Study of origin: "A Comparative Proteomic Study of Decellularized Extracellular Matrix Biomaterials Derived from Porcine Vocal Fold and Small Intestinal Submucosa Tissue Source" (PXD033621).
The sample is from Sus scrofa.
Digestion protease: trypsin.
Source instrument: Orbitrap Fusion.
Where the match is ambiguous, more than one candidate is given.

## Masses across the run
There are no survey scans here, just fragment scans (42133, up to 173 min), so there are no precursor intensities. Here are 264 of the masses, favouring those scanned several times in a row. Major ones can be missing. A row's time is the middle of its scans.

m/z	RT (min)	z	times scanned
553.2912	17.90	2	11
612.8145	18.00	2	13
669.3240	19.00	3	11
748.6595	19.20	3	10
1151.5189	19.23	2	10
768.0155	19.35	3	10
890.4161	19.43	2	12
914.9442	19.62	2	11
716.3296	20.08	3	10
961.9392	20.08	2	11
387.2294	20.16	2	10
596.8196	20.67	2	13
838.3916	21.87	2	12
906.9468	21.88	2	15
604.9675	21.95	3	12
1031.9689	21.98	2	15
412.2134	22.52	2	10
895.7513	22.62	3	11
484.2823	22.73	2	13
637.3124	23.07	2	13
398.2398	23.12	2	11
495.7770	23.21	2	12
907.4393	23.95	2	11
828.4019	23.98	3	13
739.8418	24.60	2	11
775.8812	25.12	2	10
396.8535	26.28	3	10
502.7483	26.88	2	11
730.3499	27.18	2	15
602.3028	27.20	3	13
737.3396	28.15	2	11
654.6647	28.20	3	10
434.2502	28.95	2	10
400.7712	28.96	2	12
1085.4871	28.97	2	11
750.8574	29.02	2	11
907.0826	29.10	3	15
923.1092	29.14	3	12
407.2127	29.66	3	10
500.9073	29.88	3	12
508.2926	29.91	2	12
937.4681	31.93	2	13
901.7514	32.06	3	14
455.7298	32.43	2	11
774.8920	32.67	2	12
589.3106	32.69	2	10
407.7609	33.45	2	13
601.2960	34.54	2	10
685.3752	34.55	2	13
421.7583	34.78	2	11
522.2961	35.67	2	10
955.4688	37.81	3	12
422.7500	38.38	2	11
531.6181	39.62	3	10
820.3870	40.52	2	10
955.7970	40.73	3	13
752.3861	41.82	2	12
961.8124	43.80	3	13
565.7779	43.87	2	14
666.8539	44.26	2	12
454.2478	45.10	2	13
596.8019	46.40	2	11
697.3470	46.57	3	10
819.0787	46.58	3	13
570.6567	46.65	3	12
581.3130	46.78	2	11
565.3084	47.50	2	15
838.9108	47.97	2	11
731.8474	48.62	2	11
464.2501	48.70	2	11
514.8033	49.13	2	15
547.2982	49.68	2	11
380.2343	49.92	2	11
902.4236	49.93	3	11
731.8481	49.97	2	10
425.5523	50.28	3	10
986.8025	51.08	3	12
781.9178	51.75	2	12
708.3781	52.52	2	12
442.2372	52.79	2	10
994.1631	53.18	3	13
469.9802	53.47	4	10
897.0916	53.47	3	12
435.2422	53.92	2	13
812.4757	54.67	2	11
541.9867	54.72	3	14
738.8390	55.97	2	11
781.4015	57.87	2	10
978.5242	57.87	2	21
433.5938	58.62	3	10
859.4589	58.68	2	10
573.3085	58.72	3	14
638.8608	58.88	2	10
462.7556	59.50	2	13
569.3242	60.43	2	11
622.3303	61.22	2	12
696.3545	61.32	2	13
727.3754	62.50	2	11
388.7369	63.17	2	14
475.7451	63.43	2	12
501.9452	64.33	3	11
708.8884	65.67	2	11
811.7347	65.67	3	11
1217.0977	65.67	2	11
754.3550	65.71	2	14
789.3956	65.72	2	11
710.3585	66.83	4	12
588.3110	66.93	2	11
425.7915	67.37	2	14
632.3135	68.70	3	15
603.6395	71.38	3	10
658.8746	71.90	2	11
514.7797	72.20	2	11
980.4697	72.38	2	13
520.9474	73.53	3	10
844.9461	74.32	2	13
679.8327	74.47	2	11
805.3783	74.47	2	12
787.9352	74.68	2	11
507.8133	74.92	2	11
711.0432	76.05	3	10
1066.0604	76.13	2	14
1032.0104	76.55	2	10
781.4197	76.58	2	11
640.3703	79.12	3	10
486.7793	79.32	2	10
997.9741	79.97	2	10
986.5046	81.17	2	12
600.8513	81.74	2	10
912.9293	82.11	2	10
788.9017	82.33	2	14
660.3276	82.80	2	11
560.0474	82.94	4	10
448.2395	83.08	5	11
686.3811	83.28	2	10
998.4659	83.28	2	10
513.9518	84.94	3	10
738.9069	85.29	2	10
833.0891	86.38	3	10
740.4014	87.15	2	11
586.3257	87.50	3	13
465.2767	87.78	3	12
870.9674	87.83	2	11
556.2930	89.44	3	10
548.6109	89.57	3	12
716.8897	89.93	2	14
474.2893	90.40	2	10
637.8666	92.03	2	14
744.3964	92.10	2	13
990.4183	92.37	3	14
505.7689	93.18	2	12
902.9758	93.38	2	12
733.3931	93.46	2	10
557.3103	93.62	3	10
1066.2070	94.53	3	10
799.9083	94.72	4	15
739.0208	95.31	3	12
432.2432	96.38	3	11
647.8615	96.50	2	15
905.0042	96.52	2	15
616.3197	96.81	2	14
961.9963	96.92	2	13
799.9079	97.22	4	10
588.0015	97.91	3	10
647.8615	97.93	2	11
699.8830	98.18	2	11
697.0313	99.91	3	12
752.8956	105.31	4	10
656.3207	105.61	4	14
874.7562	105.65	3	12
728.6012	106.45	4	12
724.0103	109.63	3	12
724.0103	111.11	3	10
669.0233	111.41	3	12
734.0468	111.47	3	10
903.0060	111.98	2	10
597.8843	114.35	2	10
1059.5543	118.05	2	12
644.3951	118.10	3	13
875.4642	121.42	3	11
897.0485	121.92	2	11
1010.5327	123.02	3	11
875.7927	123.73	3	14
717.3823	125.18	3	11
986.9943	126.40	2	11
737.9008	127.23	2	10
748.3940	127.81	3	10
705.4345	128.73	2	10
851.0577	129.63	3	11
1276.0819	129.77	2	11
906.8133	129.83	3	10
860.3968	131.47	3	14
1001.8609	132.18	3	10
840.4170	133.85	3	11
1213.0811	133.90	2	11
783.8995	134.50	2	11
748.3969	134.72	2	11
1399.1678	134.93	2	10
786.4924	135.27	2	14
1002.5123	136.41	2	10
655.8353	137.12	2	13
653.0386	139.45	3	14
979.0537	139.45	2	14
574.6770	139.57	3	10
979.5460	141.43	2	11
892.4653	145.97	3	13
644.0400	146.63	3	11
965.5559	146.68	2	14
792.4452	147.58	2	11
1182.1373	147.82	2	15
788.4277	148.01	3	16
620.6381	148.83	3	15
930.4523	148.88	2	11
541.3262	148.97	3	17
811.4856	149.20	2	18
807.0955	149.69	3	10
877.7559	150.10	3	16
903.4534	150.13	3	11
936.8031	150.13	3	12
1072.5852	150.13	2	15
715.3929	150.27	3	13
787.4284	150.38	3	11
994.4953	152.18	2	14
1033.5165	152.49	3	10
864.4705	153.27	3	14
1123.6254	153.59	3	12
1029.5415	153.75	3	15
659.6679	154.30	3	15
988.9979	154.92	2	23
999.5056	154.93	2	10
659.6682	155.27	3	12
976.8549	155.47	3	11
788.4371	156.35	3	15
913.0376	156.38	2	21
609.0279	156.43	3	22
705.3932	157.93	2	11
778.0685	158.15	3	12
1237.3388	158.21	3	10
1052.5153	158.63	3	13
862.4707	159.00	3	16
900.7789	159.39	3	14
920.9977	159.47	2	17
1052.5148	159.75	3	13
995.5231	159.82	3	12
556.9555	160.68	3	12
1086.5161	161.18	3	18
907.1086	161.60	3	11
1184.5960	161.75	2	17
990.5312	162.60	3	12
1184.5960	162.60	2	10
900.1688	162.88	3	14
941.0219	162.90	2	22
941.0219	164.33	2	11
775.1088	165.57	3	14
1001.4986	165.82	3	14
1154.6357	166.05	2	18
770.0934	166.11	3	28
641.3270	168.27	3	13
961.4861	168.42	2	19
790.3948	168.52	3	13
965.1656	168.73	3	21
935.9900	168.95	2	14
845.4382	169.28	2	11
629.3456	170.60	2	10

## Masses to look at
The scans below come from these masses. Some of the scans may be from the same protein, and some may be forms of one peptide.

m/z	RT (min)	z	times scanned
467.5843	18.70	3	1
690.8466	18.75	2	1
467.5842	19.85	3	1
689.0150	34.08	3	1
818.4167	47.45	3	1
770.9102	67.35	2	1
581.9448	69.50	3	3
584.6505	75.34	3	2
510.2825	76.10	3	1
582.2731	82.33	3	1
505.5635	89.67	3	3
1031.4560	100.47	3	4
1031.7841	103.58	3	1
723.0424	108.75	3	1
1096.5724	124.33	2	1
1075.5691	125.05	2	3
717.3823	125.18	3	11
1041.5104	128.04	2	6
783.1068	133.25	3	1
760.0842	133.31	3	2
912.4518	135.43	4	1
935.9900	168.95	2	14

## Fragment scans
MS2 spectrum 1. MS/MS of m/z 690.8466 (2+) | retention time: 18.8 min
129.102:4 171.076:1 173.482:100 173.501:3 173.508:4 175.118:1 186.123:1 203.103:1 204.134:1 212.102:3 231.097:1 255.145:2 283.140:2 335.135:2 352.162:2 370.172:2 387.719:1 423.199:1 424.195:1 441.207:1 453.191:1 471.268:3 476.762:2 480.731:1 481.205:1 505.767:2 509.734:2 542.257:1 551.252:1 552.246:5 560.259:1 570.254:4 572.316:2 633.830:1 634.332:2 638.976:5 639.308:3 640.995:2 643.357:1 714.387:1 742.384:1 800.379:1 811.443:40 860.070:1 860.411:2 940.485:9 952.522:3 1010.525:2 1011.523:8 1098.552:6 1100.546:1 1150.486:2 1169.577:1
Peak annotations: 175.118 [y1], 212.102 [b3], 255.145 [a4], 283.140 [b4], 352.162 [b5-H2O], 370.172 [b5], 423.199 [b6-H2O], 441.207 [b6], 471.268 [y5], 542.257 [a7], 552.246 [b7-H2O], 570.254 [b7], 572.316 [y6], 633.830 [y14(2+)], 634.332 [y14(2+) M+1], 643.357 [y7], 714.387 [y8], 811.443 [y9], 940.485 [y10], 1011.523 [y11], 1098.552 [y12], 1169.577 [y13]
Candidate sequences:
#1 GGPASAEPAATPAGAR (prob. 99%)
Source protein: NADH dehydrogenase ubiquinone flavoprotein 3, mitochondrial isoform X1 (A0A480JTE4)

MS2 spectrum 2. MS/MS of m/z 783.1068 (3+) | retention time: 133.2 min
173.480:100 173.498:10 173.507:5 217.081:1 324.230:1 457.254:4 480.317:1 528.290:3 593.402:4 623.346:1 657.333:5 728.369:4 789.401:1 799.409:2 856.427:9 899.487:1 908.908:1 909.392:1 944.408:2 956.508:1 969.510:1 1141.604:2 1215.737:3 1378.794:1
Peak annotations: 324.230 [internal-PLL], 457.254 [y5], 480.317 [b5], 528.290 [y6], 593.402 [b6], 657.333 [y7], 728.369 [y8], 799.409 [y9], 856.427 [y10], 969.510 [y11], 1215.737 [b12], 1378.794 [b13]
Candidate sequences:
#1 LGVPLLPLSPEVYLGAAEAPGAGR (prob. 90%)
Source protein: Malonate--CoA ligase ACSF3, mitochondrial (ACSF3, A0A286ZYB0)

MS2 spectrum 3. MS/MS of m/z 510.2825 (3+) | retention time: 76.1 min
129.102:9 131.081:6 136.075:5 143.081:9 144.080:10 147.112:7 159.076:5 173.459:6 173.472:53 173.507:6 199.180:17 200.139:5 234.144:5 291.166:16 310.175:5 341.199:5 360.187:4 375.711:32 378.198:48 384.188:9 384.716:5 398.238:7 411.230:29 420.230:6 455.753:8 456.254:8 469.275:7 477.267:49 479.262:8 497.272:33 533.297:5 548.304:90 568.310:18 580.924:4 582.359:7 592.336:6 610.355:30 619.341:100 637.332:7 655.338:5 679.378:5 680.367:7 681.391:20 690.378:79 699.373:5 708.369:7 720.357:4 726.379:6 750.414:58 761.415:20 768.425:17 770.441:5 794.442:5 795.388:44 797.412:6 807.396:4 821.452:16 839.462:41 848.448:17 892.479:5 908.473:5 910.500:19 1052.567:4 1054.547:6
Peak annotations: 129.102 [y1-H2O], 131.081 [internal-GT-CO], 143.081 [internal-AA], 147.112 [y1], 159.076 [internal-GT], 234.144 [y2], 291.166 [y3], 310.175 [y7(2+)], 360.187 [y4-H2O], 378.198 [y4], 384.188 [internal-PGTGA], 469.275 [a6], 477.267 [y5], 479.262 [b6-H2O], 497.272 [b6], 548.304 [y6], 582.359 [a7], 610.355 [b7], 619.341 [y7], 681.391 [b8], 690.378 [y8], 699.373 [y17-H2O(2+)], 750.414 [b9-H2O], 761.415 [y9], 768.425 [b9], 821.452 [b10-H2O], 839.462 [b10], 848.448 [y10], 910.500 [b11], 1052.567 [b13]
Candidate sequences:
#1 IPGTGALASAAAAVSGSK (prob. 95%)
Source protein: Reticulon (A0A8D0SBD3)

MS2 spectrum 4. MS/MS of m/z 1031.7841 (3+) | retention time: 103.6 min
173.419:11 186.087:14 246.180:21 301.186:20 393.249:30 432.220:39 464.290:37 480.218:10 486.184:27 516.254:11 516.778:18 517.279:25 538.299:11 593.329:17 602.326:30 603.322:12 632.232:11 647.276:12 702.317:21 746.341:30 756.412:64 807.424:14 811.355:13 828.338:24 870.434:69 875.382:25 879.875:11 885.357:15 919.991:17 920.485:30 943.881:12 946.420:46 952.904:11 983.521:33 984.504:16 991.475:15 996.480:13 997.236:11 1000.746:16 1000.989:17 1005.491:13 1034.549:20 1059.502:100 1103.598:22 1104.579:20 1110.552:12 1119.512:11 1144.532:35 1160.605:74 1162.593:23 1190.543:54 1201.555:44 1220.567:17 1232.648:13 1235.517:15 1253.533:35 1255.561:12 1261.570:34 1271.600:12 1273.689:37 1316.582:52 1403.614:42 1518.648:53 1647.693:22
Peak annotations: 186.087 [internal-GQ], 246.180 [y2], 393.249 [y3], 464.290 [y4], 593.329 [y5], 647.276 [b5], 702.317 [y12(2+)], 746.341 [b6], 870.434 [y7], 875.382 [b7], 943.881 [y17-NH3(2+)], 946.420 [b8], 983.521 [y8], 1059.502 [b9], 1144.532 [y9], 1190.543 [b10], 1201.555 [y10], 1261.570 [b11], 1316.582 [y11], 1403.614 [y12], 1518.648 [y13], 1647.693 [y14]
Candidate sequences:
#1 MKEEEVEALMAGQEDSN[Deamidated]GC[Carboxymethyl]INYEAFVK (prob. 99%)
Source protein: Myosin light chain 1/3, skeletal muscle isoform (A0A8D1JT38)

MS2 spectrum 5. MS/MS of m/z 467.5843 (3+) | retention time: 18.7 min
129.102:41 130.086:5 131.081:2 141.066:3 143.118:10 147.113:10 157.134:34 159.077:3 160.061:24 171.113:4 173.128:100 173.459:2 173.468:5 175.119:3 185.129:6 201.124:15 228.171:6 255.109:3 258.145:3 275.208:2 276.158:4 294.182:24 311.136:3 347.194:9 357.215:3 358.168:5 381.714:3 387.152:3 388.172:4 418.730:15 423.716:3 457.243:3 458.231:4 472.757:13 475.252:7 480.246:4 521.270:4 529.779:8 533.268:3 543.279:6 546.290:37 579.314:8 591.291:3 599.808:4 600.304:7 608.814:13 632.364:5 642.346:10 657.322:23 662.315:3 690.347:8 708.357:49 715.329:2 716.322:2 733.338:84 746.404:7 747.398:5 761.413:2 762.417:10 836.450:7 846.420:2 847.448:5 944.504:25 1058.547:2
Peak annotations: 129.102 [y1-H2O], 130.086 [y1-NH3], 147.113 [y1], 157.134 [a2], 185.129 [b2], 457.243 [b5], 472.757 [y8(2+)], 521.270 [y9-NH3(2+)], 529.779 [y9(2+)], 599.808 [y11-H2O(2+)], 600.304 [y11-NH3(2+)], 608.814 [y11(2+)], 632.364 [y5], 746.404 [y6], 847.448 [y7], 944.504 [y8], 1058.547 [y9]
Candidate sequences:
#1 ALGTNPTNAEVK[Carboxymethyl]K (prob. 40%)
Source protein: Myosin light chain 1/3, skeletal muscle isoform (A0A8D1JT38), if the peptide is right

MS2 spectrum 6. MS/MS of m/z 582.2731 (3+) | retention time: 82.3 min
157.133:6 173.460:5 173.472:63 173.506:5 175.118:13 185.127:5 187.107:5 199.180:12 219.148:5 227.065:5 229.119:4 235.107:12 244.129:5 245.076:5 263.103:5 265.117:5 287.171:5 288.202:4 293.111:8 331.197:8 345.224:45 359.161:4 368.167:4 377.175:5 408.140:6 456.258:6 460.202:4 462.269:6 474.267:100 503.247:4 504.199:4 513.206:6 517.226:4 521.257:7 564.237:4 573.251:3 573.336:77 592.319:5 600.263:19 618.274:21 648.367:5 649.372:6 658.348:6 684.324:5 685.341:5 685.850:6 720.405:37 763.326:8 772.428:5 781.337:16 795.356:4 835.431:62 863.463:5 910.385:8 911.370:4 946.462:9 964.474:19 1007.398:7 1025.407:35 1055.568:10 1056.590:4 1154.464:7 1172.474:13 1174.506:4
Peak annotations: 175.118 [y1], 227.065 [internal-ED-H2O], 229.119 [internal-VE], 235.107 [internal-DF-CO], 244.129 [b2], 245.076 [internal-ED], 263.103 [internal-DF], 265.117 [internal-TY], 287.171 [y5(2+)], 288.202 [y2], 293.111 [internal-YE], 345.224 [y3], 408.140 [internal-YED], 456.258 [y4-H2O], 460.202 [b4], 474.267 [y4], 504.199 [b9-H2O(2+)], 513.206 [b9(2+)], 517.226 [b5], 573.336 [y5], 600.263 [b6-H2O], 618.274 [b6], 720.405 [y6], 763.326 [b7-H2O], 781.337 [b7], 835.431 [y7], 910.385 [b8], 946.462 [y8-H2O], 964.474 [y8], 1007.398 [b9-H2O], 1025.407 [b9], 1154.464 [b10-H2O], 1172.474 [b10]
Candidate sequences:
#1 N[Deamidated]KDTGTYEDFVEGLR (prob. 99%)
Source protein: Myosin light chain 3 (MYL3, A0A8D1E7N7)

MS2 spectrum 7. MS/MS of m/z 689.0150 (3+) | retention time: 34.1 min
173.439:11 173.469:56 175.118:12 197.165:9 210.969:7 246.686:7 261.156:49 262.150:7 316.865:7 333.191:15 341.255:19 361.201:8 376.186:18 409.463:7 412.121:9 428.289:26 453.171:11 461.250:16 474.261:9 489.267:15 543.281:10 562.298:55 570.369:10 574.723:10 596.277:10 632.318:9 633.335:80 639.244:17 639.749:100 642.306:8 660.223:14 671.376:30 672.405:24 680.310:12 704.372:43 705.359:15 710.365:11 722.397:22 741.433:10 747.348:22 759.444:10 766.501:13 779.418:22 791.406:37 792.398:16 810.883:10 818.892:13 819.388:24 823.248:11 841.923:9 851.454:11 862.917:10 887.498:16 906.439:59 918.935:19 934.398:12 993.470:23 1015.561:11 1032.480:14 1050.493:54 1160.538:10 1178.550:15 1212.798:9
Peak annotations: 175.118 [y1], 262.150 [y2], 333.191 [y3], 341.255 [b3], 428.289 [b4], 461.250 [y4], 562.298 [y5], 633.335 [y6], 672.405 [b6], 704.372 [y7], 741.433 [b7-H2O], 759.444 [b7], 791.406 [y8], 810.883 [y16-NH3(2+)], 819.388 [y16(2+)], 862.917 [y17(2+)], 887.498 [b8], 906.439 [y9], 993.470 [y10], 1015.561 [b9], 1032.480 [y11-H2O], 1050.493 [y11], 1160.538 [y12-H2O], 1178.550 [y12]
Candidate sequences:
#1 KVLSPFSQQGSDSAATQASR (prob. 99%)
Source protein: NADH dehydrogenase ubiquinone flavoprotein 3, mitochondrial isoform X1 (A0A480JTE4)

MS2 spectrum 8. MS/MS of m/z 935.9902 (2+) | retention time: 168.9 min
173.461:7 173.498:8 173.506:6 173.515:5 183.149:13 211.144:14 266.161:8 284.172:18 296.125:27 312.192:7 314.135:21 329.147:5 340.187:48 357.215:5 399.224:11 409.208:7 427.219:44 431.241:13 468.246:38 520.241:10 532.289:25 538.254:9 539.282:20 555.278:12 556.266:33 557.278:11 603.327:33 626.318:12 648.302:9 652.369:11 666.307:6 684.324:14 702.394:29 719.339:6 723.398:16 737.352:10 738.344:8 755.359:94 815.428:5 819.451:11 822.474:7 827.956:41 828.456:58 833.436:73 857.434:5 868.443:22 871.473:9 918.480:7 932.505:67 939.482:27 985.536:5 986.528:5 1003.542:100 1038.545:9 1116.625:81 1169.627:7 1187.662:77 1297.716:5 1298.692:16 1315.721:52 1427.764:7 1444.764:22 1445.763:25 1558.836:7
Peak annotations: 183.149 [internal-PL-CO], 211.144 [internal-PL], 266.161 [y2-H2O], 284.172 [y2], 296.125 [b3-H2O], 314.135 [b3], 329.147 [internal-EQA], 340.187 [internal-PLE], 399.224 [a4], 409.208 [b4-H2O], 427.219 [b4], 431.241 [y3], 468.246 [internal-PLEQ], 532.289 [y4], 538.254 [b5-H2O], 539.282 [internal-PLEQA], 556.266 [b5], 603.327 [y5], 652.369 [internal-PLEQAL], 666.307 [b6-H2O], 684.324 [b6], 702.394 [y6], 737.352 [b7-H2O], 755.359 [b7], 815.428 [y7-H2O], 827.956 [y15(2+)], 828.456 [y15(2+) M+1], 833.436 [y7], 868.443 [b8], 871.473 [y16(2+)], 932.505 [y8], 939.482 [b9], 985.536 [y9-H2O], 1003.542 [y9], 1038.545 [b10], 1116.625 [y10], 1187.662 [y11], 1297.716 [y12-H2O], 1298.692 [y12-NH3], 1315.721 [y12], 1444.764 [y13], 1445.763 [y13 M+1]
Candidate sequences:
#1 [Acetyl]-SSPLEQALAVMVATFHK (prob. 99%)
Source protein: S100 calcium binding protein A2 (S100A2, K7GQ95)

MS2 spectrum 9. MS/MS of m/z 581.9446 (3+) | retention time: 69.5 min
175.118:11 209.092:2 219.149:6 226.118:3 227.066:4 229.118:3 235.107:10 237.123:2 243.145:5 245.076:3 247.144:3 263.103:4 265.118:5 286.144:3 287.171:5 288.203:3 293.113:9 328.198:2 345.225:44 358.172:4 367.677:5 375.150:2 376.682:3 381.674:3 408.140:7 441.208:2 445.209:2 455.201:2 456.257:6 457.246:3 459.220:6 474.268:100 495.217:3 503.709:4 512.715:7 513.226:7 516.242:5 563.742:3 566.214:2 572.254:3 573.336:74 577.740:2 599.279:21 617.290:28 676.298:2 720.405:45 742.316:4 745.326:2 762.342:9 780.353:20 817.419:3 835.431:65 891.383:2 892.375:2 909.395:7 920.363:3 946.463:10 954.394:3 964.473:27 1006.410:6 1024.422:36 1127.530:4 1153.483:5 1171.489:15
Against scan 6, the neutral mass is about 0.99 Da lighter. The peaks in common include scan 6's y2, y3, y4, y5, y5(2+), y6, y7 and y8. Moved by the same mass: that scan's b2 to 243.145, b4 to 459.220, b5 to 516.242, b6 to 617.290, b7 to 780.353.
Peak annotations: 175.118 [y1], 219.149 [internal-FV-CO], 226.118 [b2-NH3], 227.066 [internal-ED-H2O], 229.118 [internal-VE], 235.107 [internal-DF-CO], 237.123 [internal-TY-CO], 243.145 [b2], 245.076 [internal-ED], 247.144 [internal-FV], 263.103 [internal-DF], 265.118 [internal-TY], 287.171 [y5(2+)], 288.203 [y2], 293.113 [internal-YE], 328.198 [y3-NH3], 345.225 [y3], 358.172 [b3], 375.150 [internal-DTGT], 381.674 [b7-H2O(2+)], 408.140 [internal-YED], 441.208 [b4-H2O], 455.201 [b8(2+)], 456.257 [y4-H2O], 459.220 [b4], 474.268 [y4], 503.709 [b9-H2O(2+)], 512.715 [b9(2+)], 516.242 [b5], 573.336 [y5], 577.740 [b10-NH3(2+)], 599.279 [b6-H2O], 617.290 [b6], 720.405 [y6], 762.342 [b7-H2O], 780.353 [b7], 817.419 [y7-H2O], 835.431 [y7], 891.383 [b8-H2O], 892.375 [b8-NH3], 909.395 [b8], 946.463 [y8-H2O], 964.473 [y8], 1006.410 [b9-H2O], 1024.422 [b9], 1127.530 [y9], 1153.483 [b10-H2O], 1171.489 [b10]
Candidate sequences:
#1 NKDTGTYEDFVEGLR (prob. 99%)
Source protein: Myosin light chain 3 (MYL3, A0A8D1E7N7)

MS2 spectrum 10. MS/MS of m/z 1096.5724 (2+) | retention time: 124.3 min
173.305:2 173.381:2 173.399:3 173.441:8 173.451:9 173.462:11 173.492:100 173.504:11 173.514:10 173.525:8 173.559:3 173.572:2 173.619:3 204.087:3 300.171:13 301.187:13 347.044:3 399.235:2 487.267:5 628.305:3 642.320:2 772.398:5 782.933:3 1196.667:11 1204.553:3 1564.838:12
Peak annotations: 300.171 [b2], 301.187 [y3], 399.235 [b3], 487.267 [y4], 628.305 [b5], 772.398 [y7], 1196.667 [y11], 1564.838 [y15]
Candidate sequences:
#1 IWVNDPDGVTPLIGEVWPGK (prob. 90%)
Source protein: Maltase-glucoamylase (MGAM, A0A4X1V3Y2)

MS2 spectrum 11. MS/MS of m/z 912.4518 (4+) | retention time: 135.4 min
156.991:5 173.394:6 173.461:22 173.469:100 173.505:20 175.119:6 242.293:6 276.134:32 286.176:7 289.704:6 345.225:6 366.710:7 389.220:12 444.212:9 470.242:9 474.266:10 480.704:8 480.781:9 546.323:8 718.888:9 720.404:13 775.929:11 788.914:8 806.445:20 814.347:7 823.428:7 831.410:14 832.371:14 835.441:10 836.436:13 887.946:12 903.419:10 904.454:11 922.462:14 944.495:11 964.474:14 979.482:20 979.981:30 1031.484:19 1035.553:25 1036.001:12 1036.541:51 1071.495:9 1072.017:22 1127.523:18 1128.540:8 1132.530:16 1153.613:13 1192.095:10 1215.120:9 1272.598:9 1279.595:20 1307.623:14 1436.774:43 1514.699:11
Peak annotations: 175.119 [y1], 345.225 [y3], 389.220 [internal-QFL], 470.242 [internal-PMLQ], 474.266 [y4], 720.404 [y6], 835.441 [y7], 836.436 [b14-NH3(2+)], 904.454 [b7-H2O], 922.462 [b7], 964.474 [y8], 1035.553 [b8], 1036.001 [y18(2+)], 1071.495 [y19(2+)], 1127.523 [y9], 1192.095 [y21(2+)], 1514.699 [y13]
Candidate sequences:
#1 KIEFEQFLPMLQAISNNKDQGSYEDFVEGLR selected as M+1 (prob. 85%)
Source protein: Myosin light chain 1/3, skeletal muscle isoform (A0A8D1JT38)

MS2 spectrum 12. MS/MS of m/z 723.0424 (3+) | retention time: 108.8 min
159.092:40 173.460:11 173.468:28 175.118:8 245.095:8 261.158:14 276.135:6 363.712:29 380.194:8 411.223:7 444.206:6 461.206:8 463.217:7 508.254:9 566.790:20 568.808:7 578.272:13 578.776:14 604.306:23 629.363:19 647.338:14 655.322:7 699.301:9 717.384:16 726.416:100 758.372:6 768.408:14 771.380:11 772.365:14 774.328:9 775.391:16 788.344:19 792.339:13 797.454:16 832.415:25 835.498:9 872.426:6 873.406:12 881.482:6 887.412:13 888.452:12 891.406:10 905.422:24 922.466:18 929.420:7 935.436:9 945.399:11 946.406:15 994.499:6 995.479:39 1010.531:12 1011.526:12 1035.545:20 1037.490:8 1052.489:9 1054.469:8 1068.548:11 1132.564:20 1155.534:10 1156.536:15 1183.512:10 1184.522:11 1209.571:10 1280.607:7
Peak annotations: 261.158 [y2], 463.217 [y4], 566.790 [y10(2+)], 647.338 [b5], 758.372 [b6-NH3], 775.391 [b6], 922.466 [b7], 1035.545 [b8], 1132.564 [y10]
Candidate sequences:
#1 KIEFEQFLPM[Oxidation]LQAISN[Deamidated]NK (prob. 50%)
#2 KIEFEQFLP[Oxidation]MLQAISN[Deamidated]NK (prob. 15%)
The peaks do not settle the modification site.
Source protein: Myosin light chain 1/3, skeletal muscle isoform (A0A8D1JT38), if the peptide is right

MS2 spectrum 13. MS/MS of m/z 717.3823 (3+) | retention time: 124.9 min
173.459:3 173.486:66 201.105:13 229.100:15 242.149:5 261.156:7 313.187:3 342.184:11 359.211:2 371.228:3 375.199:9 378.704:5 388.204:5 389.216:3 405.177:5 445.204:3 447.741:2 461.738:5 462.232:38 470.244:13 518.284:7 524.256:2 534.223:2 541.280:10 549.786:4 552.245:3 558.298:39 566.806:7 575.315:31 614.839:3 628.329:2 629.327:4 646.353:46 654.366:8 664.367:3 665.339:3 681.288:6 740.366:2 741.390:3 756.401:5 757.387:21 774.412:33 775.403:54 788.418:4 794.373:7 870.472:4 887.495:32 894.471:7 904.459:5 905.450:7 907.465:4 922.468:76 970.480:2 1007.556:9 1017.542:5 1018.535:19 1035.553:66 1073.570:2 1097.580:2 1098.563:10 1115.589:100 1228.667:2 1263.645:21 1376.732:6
Peak annotations: 201.105 [internal-PM-CO], 229.100 [internal-PM], 242.149 [internal-LQ], 261.156 [y2], 313.187 [internal-LQA], 342.184 [internal-LPM], 371.228 [b3], 375.199 [y3], 378.704 [y7-H2O(2+)], 388.204 [b6(2+)], 389.216 [internal-QFL], 405.177 [internal-FEQ], 445.204 [y4-NH3], 461.738 [b7(2+)], 462.232 [y4], 470.244 [internal-PMLQ], 518.284 [b8(2+)], 534.223 [internal-EFEQ], 541.280 [internal-PMLQA], 549.786 [y10-NH3(2+)], 552.245 [internal-FEQF], 558.298 [y10(2+)], 566.806 [b9(2+)], 575.315 [y5], 614.839 [y11(2+)], 629.327 [b5-H2O], 646.353 [y6], 654.366 [internal-PMLQAI], 756.401 [y7-H2O], 757.387 [b6-H2O], 774.412 [y7], 775.403 [b6], 788.418 [b13(2+)], 870.472 [y8-NH3], 887.495 [y8], 894.471 [a7], 904.459 [b7-H2O], 922.468 [b7], 1007.556 [a8], 1017.542 [b8-H2O], 1018.535 [y9], 1035.553 [b8], 1097.580 [y10-H2O], 1098.563 [y10-NH3], 1115.589 [y10], 1228.667 [y11], 1263.645 [b10], 1376.732 [b11]
Candidate sequences:
#1 KIEFEQFLPMLQAISNNK (prob. 99%)
Source protein: Myosin light chain 1/3, skeletal muscle isoform (A0A8D1JT38)

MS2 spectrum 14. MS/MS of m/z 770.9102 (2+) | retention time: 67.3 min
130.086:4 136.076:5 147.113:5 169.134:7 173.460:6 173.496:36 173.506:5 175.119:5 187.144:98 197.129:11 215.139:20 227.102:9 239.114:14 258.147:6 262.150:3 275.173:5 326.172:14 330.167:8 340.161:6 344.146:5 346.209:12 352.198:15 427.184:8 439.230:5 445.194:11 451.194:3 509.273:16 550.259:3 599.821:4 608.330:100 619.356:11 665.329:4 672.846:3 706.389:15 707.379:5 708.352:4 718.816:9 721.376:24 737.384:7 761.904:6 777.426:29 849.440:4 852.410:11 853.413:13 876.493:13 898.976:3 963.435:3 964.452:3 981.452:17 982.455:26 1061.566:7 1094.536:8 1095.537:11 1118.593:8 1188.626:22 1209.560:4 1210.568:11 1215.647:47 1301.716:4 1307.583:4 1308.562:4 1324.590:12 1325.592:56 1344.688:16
Peak annotations: 169.134 [a2], 175.119 [y1], 197.129 [b2], 258.147 [internal-VAS], 262.150 [y2], 326.172 [b3], 340.161 [internal-PGGQ], 439.230 [internal-PGGQV], 599.821 [y12-NH3(2+)], 608.330 [y12(2+)], 619.356 [y5], 665.329 [b7], 672.846 [y13(2+)], 706.389 [y6], 721.376 [y14(2+)], 761.904 [precursor-H2O(2+)], 777.426 [y7], 876.493 [y8], 1061.566 [y10], 1118.593 [y11], 1215.647 [y12], 1344.688 [y13]
Candidate sequences:
#1 VPEPGGQVASPLFSR (prob. 99%)
Source protein: NADH dehydrogenase ubiquinone flavoprotein 3, mitochondrial isoform X1 (A0A480JTE4)

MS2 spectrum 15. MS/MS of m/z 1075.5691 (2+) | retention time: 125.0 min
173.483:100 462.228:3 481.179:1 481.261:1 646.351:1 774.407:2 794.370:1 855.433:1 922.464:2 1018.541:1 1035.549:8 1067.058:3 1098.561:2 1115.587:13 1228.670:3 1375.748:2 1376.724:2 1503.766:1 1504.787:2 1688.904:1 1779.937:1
The same neutral mass as scan 13, in a different charge state and at about the same time. The peaks in common include scan 13's b8, b11, y4, y6, y7, y9, y10 and y11.
Peak annotations: 462.228 [y4], 646.351 [y6], 774.407 [y7], 922.464 [b7], 1018.541 [y9], 1035.549 [b8], 1067.058 [precursor-NH3(2+)], 1098.561 [y10-NH3], 1115.587 [y10], 1228.670 [y11], 1375.748 [y12], 1376.724 [b11], 1504.787 [b12], 1688.904 [b14]
Candidate sequences:
#1 KIEFEQFLPMLQAISNNK (prob. 90%)
Source protein: Myosin light chain 1/3, skeletal muscle isoform (A0A8D1JT38)

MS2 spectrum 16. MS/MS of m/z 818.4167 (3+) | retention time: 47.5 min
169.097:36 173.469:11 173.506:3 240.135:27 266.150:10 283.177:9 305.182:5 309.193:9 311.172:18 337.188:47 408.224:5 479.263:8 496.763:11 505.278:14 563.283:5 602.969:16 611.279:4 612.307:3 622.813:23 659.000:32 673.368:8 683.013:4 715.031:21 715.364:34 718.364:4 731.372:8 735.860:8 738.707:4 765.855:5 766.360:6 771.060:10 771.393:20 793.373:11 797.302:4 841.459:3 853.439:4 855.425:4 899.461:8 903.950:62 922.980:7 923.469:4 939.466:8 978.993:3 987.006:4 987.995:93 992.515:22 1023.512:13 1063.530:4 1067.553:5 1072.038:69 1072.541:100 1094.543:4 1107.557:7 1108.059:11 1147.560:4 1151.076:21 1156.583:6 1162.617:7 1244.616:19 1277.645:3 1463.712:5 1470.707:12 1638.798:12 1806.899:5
Peak annotations: 169.097 [internal-AP], 240.135 [b3], 266.150 [internal-PAP], 283.177 [a4], 305.182 [y3], 311.172 [b4], 337.188 [internal-APAP], 408.224 [b5], 479.263 [b6], 505.278 [internal-PAPAPA], 563.283 [internal-PAPAPE], 622.813 [y11(2+)], 735.860 [y13(2+)], 738.707 [y22(3+)], 771.060 [y23(3+)], 771.393 [y23(3+) M+1], 793.373 [y7], 855.425 [y16(2+)], 903.950 [y17(2+)], 939.466 [y18(2+)], 978.993 [y19-H2O(2+)], 987.995 [y19(2+)], 1023.512 [y20(2+)], 1063.530 [y21-NH3(2+)], 1072.038 [y21(2+)], 1072.541 [y21(2+) M+1], 1107.557 [y22(2+)], 1108.059 [y22(2+) M+1], 1147.560 [y10], 1244.616 [y11], 1470.707 [y13], 1638.798 [y15], 1806.899 [y17]
Candidate sequences:
#1 AAPAPAPAPAPAPEPPKEPEFDASK (prob. 98%)
Source protein: Myosin light chain 3 (MYL3, A0A8D1E7N7)

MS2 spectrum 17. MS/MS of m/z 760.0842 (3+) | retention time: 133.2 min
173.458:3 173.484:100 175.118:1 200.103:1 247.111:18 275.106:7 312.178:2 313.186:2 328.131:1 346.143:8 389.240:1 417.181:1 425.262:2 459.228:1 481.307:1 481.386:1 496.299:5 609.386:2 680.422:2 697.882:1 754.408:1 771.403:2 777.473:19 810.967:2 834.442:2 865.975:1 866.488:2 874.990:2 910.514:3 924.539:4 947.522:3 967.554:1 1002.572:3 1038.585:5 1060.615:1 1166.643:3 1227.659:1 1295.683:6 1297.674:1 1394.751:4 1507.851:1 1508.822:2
Peak annotations: 175.118 [y1], 200.103 [internal-AQ], 247.111 [a2], 275.106 [b2], 312.178 [y2], 313.186 [internal-LAQ], 328.131 [b3-H2O], 346.143 [b3], 389.240 [y7(2+)], 425.262 [y3], 459.228 [b4], 496.299 [y4], 609.386 [y5], 680.422 [y6], 697.882 [y12(2+)], 771.403 [b7], 777.473 [y7], 810.967 [y14(2+)], 866.488 [b8-H2O], 874.990 [y15(2+)], 910.514 [y16(2+)], 924.539 [y8], 1002.572 [y18(2+)], 1038.585 [y9], 1166.643 [y10], 1295.683 [y11], 1394.751 [y12], 1507.851 [y13]
Candidate sequences:
#1 C[Carboxymethyl]IALAQLLVEQNFPAIAIHR (prob. 99%)
Source protein: Spliceosome RNA helicase DDX39B (DDX39B, Q29024)

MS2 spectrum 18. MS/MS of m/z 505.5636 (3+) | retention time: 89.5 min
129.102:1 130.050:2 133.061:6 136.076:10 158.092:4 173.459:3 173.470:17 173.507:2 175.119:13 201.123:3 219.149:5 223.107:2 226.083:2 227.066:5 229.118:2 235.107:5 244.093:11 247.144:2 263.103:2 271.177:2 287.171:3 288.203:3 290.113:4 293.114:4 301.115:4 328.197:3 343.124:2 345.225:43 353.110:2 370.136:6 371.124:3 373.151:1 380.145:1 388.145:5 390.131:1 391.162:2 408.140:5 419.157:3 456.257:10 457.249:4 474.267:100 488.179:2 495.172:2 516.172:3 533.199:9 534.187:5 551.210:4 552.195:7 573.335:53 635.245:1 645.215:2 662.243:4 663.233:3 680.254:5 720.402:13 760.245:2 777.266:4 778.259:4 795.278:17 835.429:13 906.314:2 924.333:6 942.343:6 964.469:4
Peak annotations: 136.076 [Imm-Y], 158.092 [y1-NH3], 175.119 [y1], 201.123 [internal-VE-CO], 219.149 [internal-FV-CO], 226.083 [b2-H2O], 227.066 [b2-NH3], 229.118 [internal-VE], 235.107 [internal-DF-CO], 244.093 [b2], 247.144 [internal-FV], 263.103 [internal-DF], 271.177 [y2-NH3], 287.171 [y5(2+)], 288.203 [y2], 293.114 [internal-YE], 301.115 [b3], 328.197 [y3-NH3], 345.225 [y3], 370.136 [b4-H2O], 380.145 [internal-SYE], 388.145 [b4], 390.131 [internal-YED-H2O], 408.140 [internal-YED], 456.257 [y4-H2O], 474.267 [y4], 495.172 [internal-SYED], 533.199 [b5-H2O], 534.187 [b5-NH3], 551.210 [b5], 573.335 [y5], 662.243 [b6-H2O], 680.254 [b6], 720.402 [y6], 777.266 [b7-H2O], 778.259 [b7-NH3], 795.278 [b7], 835.429 [y7], 924.333 [b8-H2O], 942.343 [b8], 964.469 [y8]
Candidate sequences:
#1 DQGSYEDFVEGLR (prob. 99%)
Source protein: Myosin light chain 1/3, skeletal muscle isoform (A0A8D1JT38)

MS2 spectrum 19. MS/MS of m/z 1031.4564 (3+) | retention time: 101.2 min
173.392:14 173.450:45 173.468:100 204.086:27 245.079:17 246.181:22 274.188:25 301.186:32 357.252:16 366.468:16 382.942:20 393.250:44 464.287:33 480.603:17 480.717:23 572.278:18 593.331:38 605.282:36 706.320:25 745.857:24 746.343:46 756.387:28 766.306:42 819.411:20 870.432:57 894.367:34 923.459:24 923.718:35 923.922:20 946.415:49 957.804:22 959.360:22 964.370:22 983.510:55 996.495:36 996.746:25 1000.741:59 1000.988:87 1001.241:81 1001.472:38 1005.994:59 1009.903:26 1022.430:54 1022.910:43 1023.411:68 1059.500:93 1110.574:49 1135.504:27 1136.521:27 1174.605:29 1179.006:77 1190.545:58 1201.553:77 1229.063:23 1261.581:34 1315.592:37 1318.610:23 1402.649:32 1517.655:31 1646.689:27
Against scan 4, the neutral mass is about 0.98 Da lighter. The peaks in common include scan 4's b11, y2, y3, y4, y5, y7, y8 and y10. Moved by the same mass: that scan's y11 to 1315.592, y12 to 1402.649, y13 to 1517.655, y14 to 1646.689.
Peak annotations: 246.181 [y2], 393.250 [y3], 464.287 [y4], 593.331 [y5], 746.343 [b6], 756.387 [y6], 870.432 [y7], 946.415 [b8], 983.510 [y8], 1059.500 [b9], 1190.545 [b10], 1201.553 [y10], 1261.581 [b11], 1315.592 [y11], 1318.610 [b12], 1402.649 [y12], 1517.655 [y13], 1646.689 [y14]
Candidate sequences:
#1 MKEEEVEALMAGQEDSNGC[Carboxymethyl]INYEAFVK (prob. 99%)
Source protein: Myosin light chain 1/3, skeletal muscle isoform (A0A8D1JT38)

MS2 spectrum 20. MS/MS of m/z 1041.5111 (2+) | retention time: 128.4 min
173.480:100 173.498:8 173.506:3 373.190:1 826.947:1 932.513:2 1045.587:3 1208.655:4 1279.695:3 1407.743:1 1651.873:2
Peak annotations: 932.513 [y8], 1045.587 [y9], 1208.655 [y10], 1279.695 [y11], 1407.743 [y12], 1651.873 [y14]
Candidate sequences:
#1 GDGSNPFQAYLDVDLTLTR (prob. 90%)
Source protein: Reticulon (A0A8D0SBD3)

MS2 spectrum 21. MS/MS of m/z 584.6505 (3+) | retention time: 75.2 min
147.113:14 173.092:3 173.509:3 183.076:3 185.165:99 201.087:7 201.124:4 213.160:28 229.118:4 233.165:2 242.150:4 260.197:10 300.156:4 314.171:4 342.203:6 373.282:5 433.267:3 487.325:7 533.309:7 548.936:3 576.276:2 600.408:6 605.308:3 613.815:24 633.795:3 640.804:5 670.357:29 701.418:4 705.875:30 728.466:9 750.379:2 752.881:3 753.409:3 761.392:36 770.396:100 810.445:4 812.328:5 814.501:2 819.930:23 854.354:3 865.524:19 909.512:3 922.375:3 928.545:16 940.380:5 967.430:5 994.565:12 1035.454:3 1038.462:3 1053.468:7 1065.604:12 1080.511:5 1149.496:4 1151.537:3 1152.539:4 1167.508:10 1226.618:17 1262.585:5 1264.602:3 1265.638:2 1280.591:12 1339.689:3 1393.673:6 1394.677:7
Peak annotations: 147.113 [y1], 173.092 [internal-EA-CO], 183.076 [internal-EA-H2O], 185.165 [a2], 201.087 [internal-EA], 201.124 [internal-VE-CO], 213.160 [b2], 229.118 [internal-VE], 242.150 [internal-QI], 260.197 [y2], 300.156 [internal-VEA], 314.171 [internal-EAL], 342.203 [b3], 373.282 [y3], 433.267 [y7(2+)], 487.325 [y4], 533.309 [y9(2+)], 600.408 [y5], 613.815 [y10(2+)], 670.357 [y11(2+)], 705.875 [y12(2+)], 728.466 [y6], 761.392 [y13-H2O(2+)], 770.396 [y13(2+)], 819.930 [y14(2+)], 865.524 [y7], 994.565 [y8], 1065.604 [y9], 1152.539 [b10], 1226.618 [y10]
Candidate sequences:
#1 LVEALC[Carboxymethyl]AEHQINLIK (prob. 99%)
Source protein: Small ribosomal subunit protein eS12 (RPS12, P46405)

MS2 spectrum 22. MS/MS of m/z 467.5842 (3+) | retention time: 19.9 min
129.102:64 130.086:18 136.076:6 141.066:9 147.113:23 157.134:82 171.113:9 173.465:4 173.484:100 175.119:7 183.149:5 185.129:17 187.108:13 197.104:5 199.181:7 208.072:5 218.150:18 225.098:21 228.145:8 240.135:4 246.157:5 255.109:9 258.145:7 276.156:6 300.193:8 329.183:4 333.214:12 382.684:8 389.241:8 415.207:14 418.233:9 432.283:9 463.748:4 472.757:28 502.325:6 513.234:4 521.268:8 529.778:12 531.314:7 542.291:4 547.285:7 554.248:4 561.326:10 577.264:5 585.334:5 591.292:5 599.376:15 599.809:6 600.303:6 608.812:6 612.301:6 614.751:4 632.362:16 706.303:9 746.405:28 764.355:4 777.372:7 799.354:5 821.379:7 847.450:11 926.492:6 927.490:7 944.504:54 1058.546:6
Peak annotations: 129.102 [y1-H2O], 130.086 [y1-NH3], 147.113 [y1], 157.134 [a2], 171.113 [internal-LG], 185.129 [b2], 333.214 [y2], 432.283 [y3], 463.748 [y8-H2O(2+)], 472.757 [y8(2+)], 513.234 [internal-PTNAE], 521.268 [y9-NH3(2+)], 529.778 [y9(2+)], 561.326 [y4], 599.809 [y11-H2O(2+)], 600.303 [y11-NH3(2+)], 608.812 [y11(2+)], 612.301 [internal-PTNAEV], 632.362 [y5], 746.405 [y6], 847.450 [y7], 926.492 [y8-H2O], 944.504 [y8], 1058.546 [y9]
Candidate sequences:
#1 ALGTNPTNAEVK[Carboxymethyl]K (prob. 75%)
Source protein: Myosin light chain 1/3, skeletal muscle isoform (A0A8D1JT38), if the peptide is right

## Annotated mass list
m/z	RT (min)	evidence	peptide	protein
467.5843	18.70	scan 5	ALGTNPTNAEVK[Carboxymethyl]K (only a guess)	Myosin light chain 1/3, skeletal muscle isoform (A0A8D1JT38), if the peptide is right
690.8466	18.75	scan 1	GGPASAEPAATPAGAR	NADH dehydrogenase ubiquinone flavoprotein 3, mitochondrial isoform X1 (A0A480JTE4)
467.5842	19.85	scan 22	ALGTNPTNAEVK[Carboxymethyl]K (uncertain)	Myosin light chain 1/3, skeletal muscle isoform (A0A8D1JT38), if the peptide is right
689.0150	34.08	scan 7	KVLSPFSQQGSDSAATQASR	NADH dehydrogenase ubiquinone flavoprotein 3, mitochondrial isoform X1 (A0A480JTE4)
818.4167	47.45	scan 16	AAPAPAPAPAPAPEPPKEPEFDASK	MYL3
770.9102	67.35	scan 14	VPEPGGQVASPLFSR	NADH dehydrogenase ubiquinone flavoprotein 3, mitochondrial isoform X1 (A0A480JTE4)
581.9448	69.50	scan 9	NKDTGTYEDFVEGLR	MYL3
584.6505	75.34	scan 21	LVEALC[Carboxymethyl]AEHQINLIK	RPS12
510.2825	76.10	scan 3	IPGTGALASAAAAVSGSK	Reticulon (A0A8D0SBD3)
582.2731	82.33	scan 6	N[Deamidated]KDTGTYEDFVEGLR	MYL3
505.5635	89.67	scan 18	DQGSYEDFVEGLR	Myosin light chain 1/3, skeletal muscle isoform (A0A8D1JT38)
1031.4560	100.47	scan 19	MKEEEVEALMAGQEDSNGC[Carboxymethyl]INYEAFVK	Myosin light chain 1/3, skeletal muscle isoform (A0A8D1JT38)
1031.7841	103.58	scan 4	MKEEEVEALMAGQEDSN[Deamidated]GC[Carboxymethyl]INYEAFVK	Myosin light chain 1/3, skeletal muscle isoform (A0A8D1JT38)
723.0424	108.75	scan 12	KIEFEQFLPM[Oxidation]LQAISN[Deamidated]NK (only a guess)	Myosin light chain 1/3, skeletal muscle isoform (A0A8D1JT38), if the peptide is right
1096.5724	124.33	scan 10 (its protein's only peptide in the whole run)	IWVNDPDGVTPLIGEVWPGK	MGAM (rests on one peptide)
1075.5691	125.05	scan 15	KIEFEQFLPMLQAISNNK	Myosin light chain 1/3, skeletal muscle isoform (A0A8D1JT38)
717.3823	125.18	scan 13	KIEFEQFLPMLQAISNNK	Myosin light chain 1/3, skeletal muscle isoform (A0A8D1JT38)
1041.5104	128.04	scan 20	GDGSNPFQAYLDVDLTLTR	Reticulon (A0A8D0SBD3)
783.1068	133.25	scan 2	LGVPLLPLSPEVYLGAAEAPGAGR	ACSF3
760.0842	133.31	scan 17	C[Carboxymethyl]IALAQLLVEQNFPAIAIHR	DDX39B
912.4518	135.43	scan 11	KIEFEQFLPMLQAISNNKDQGSYEDFVEGLR selected as M+1	Myosin light chain 1/3, skeletal muscle isoform (A0A8D1JT38)
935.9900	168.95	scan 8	[Acetyl]-SSPLEQALAVMVATFHK	S100A2

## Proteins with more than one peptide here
- Scans 1, 7 and 14: 3 peptides of NADH dehydrogenase ubiquinone flavoprotein 3, mitochondrial isoform X1 (A0A480JTE4). These scans cover residues 127-146, 304-319 and 336-350 of its 471 residues.
- Scans 3 and 20: 2 peptides of Reticulon (A0A8D0SBD3). These scans cover residues 368-386 and 485-502 of its 506 residues.
- Scans 4, 11, 13, 15, 18 and 19: 4 peptides of Myosin light chain 1/3, skeletal muscle isoform (A0A8D1JT38). These scans cover residues 120-150 and 176-202 of its 207 residues. Scans 5, 12 and 22 may belong here too.
- Scans 6, 9 and 16: 2 peptides of Myosin light chain 3 (MYL3, A0A8D1E7N7). These scans cover residues 60-84 and 167-181 of its 238 residues.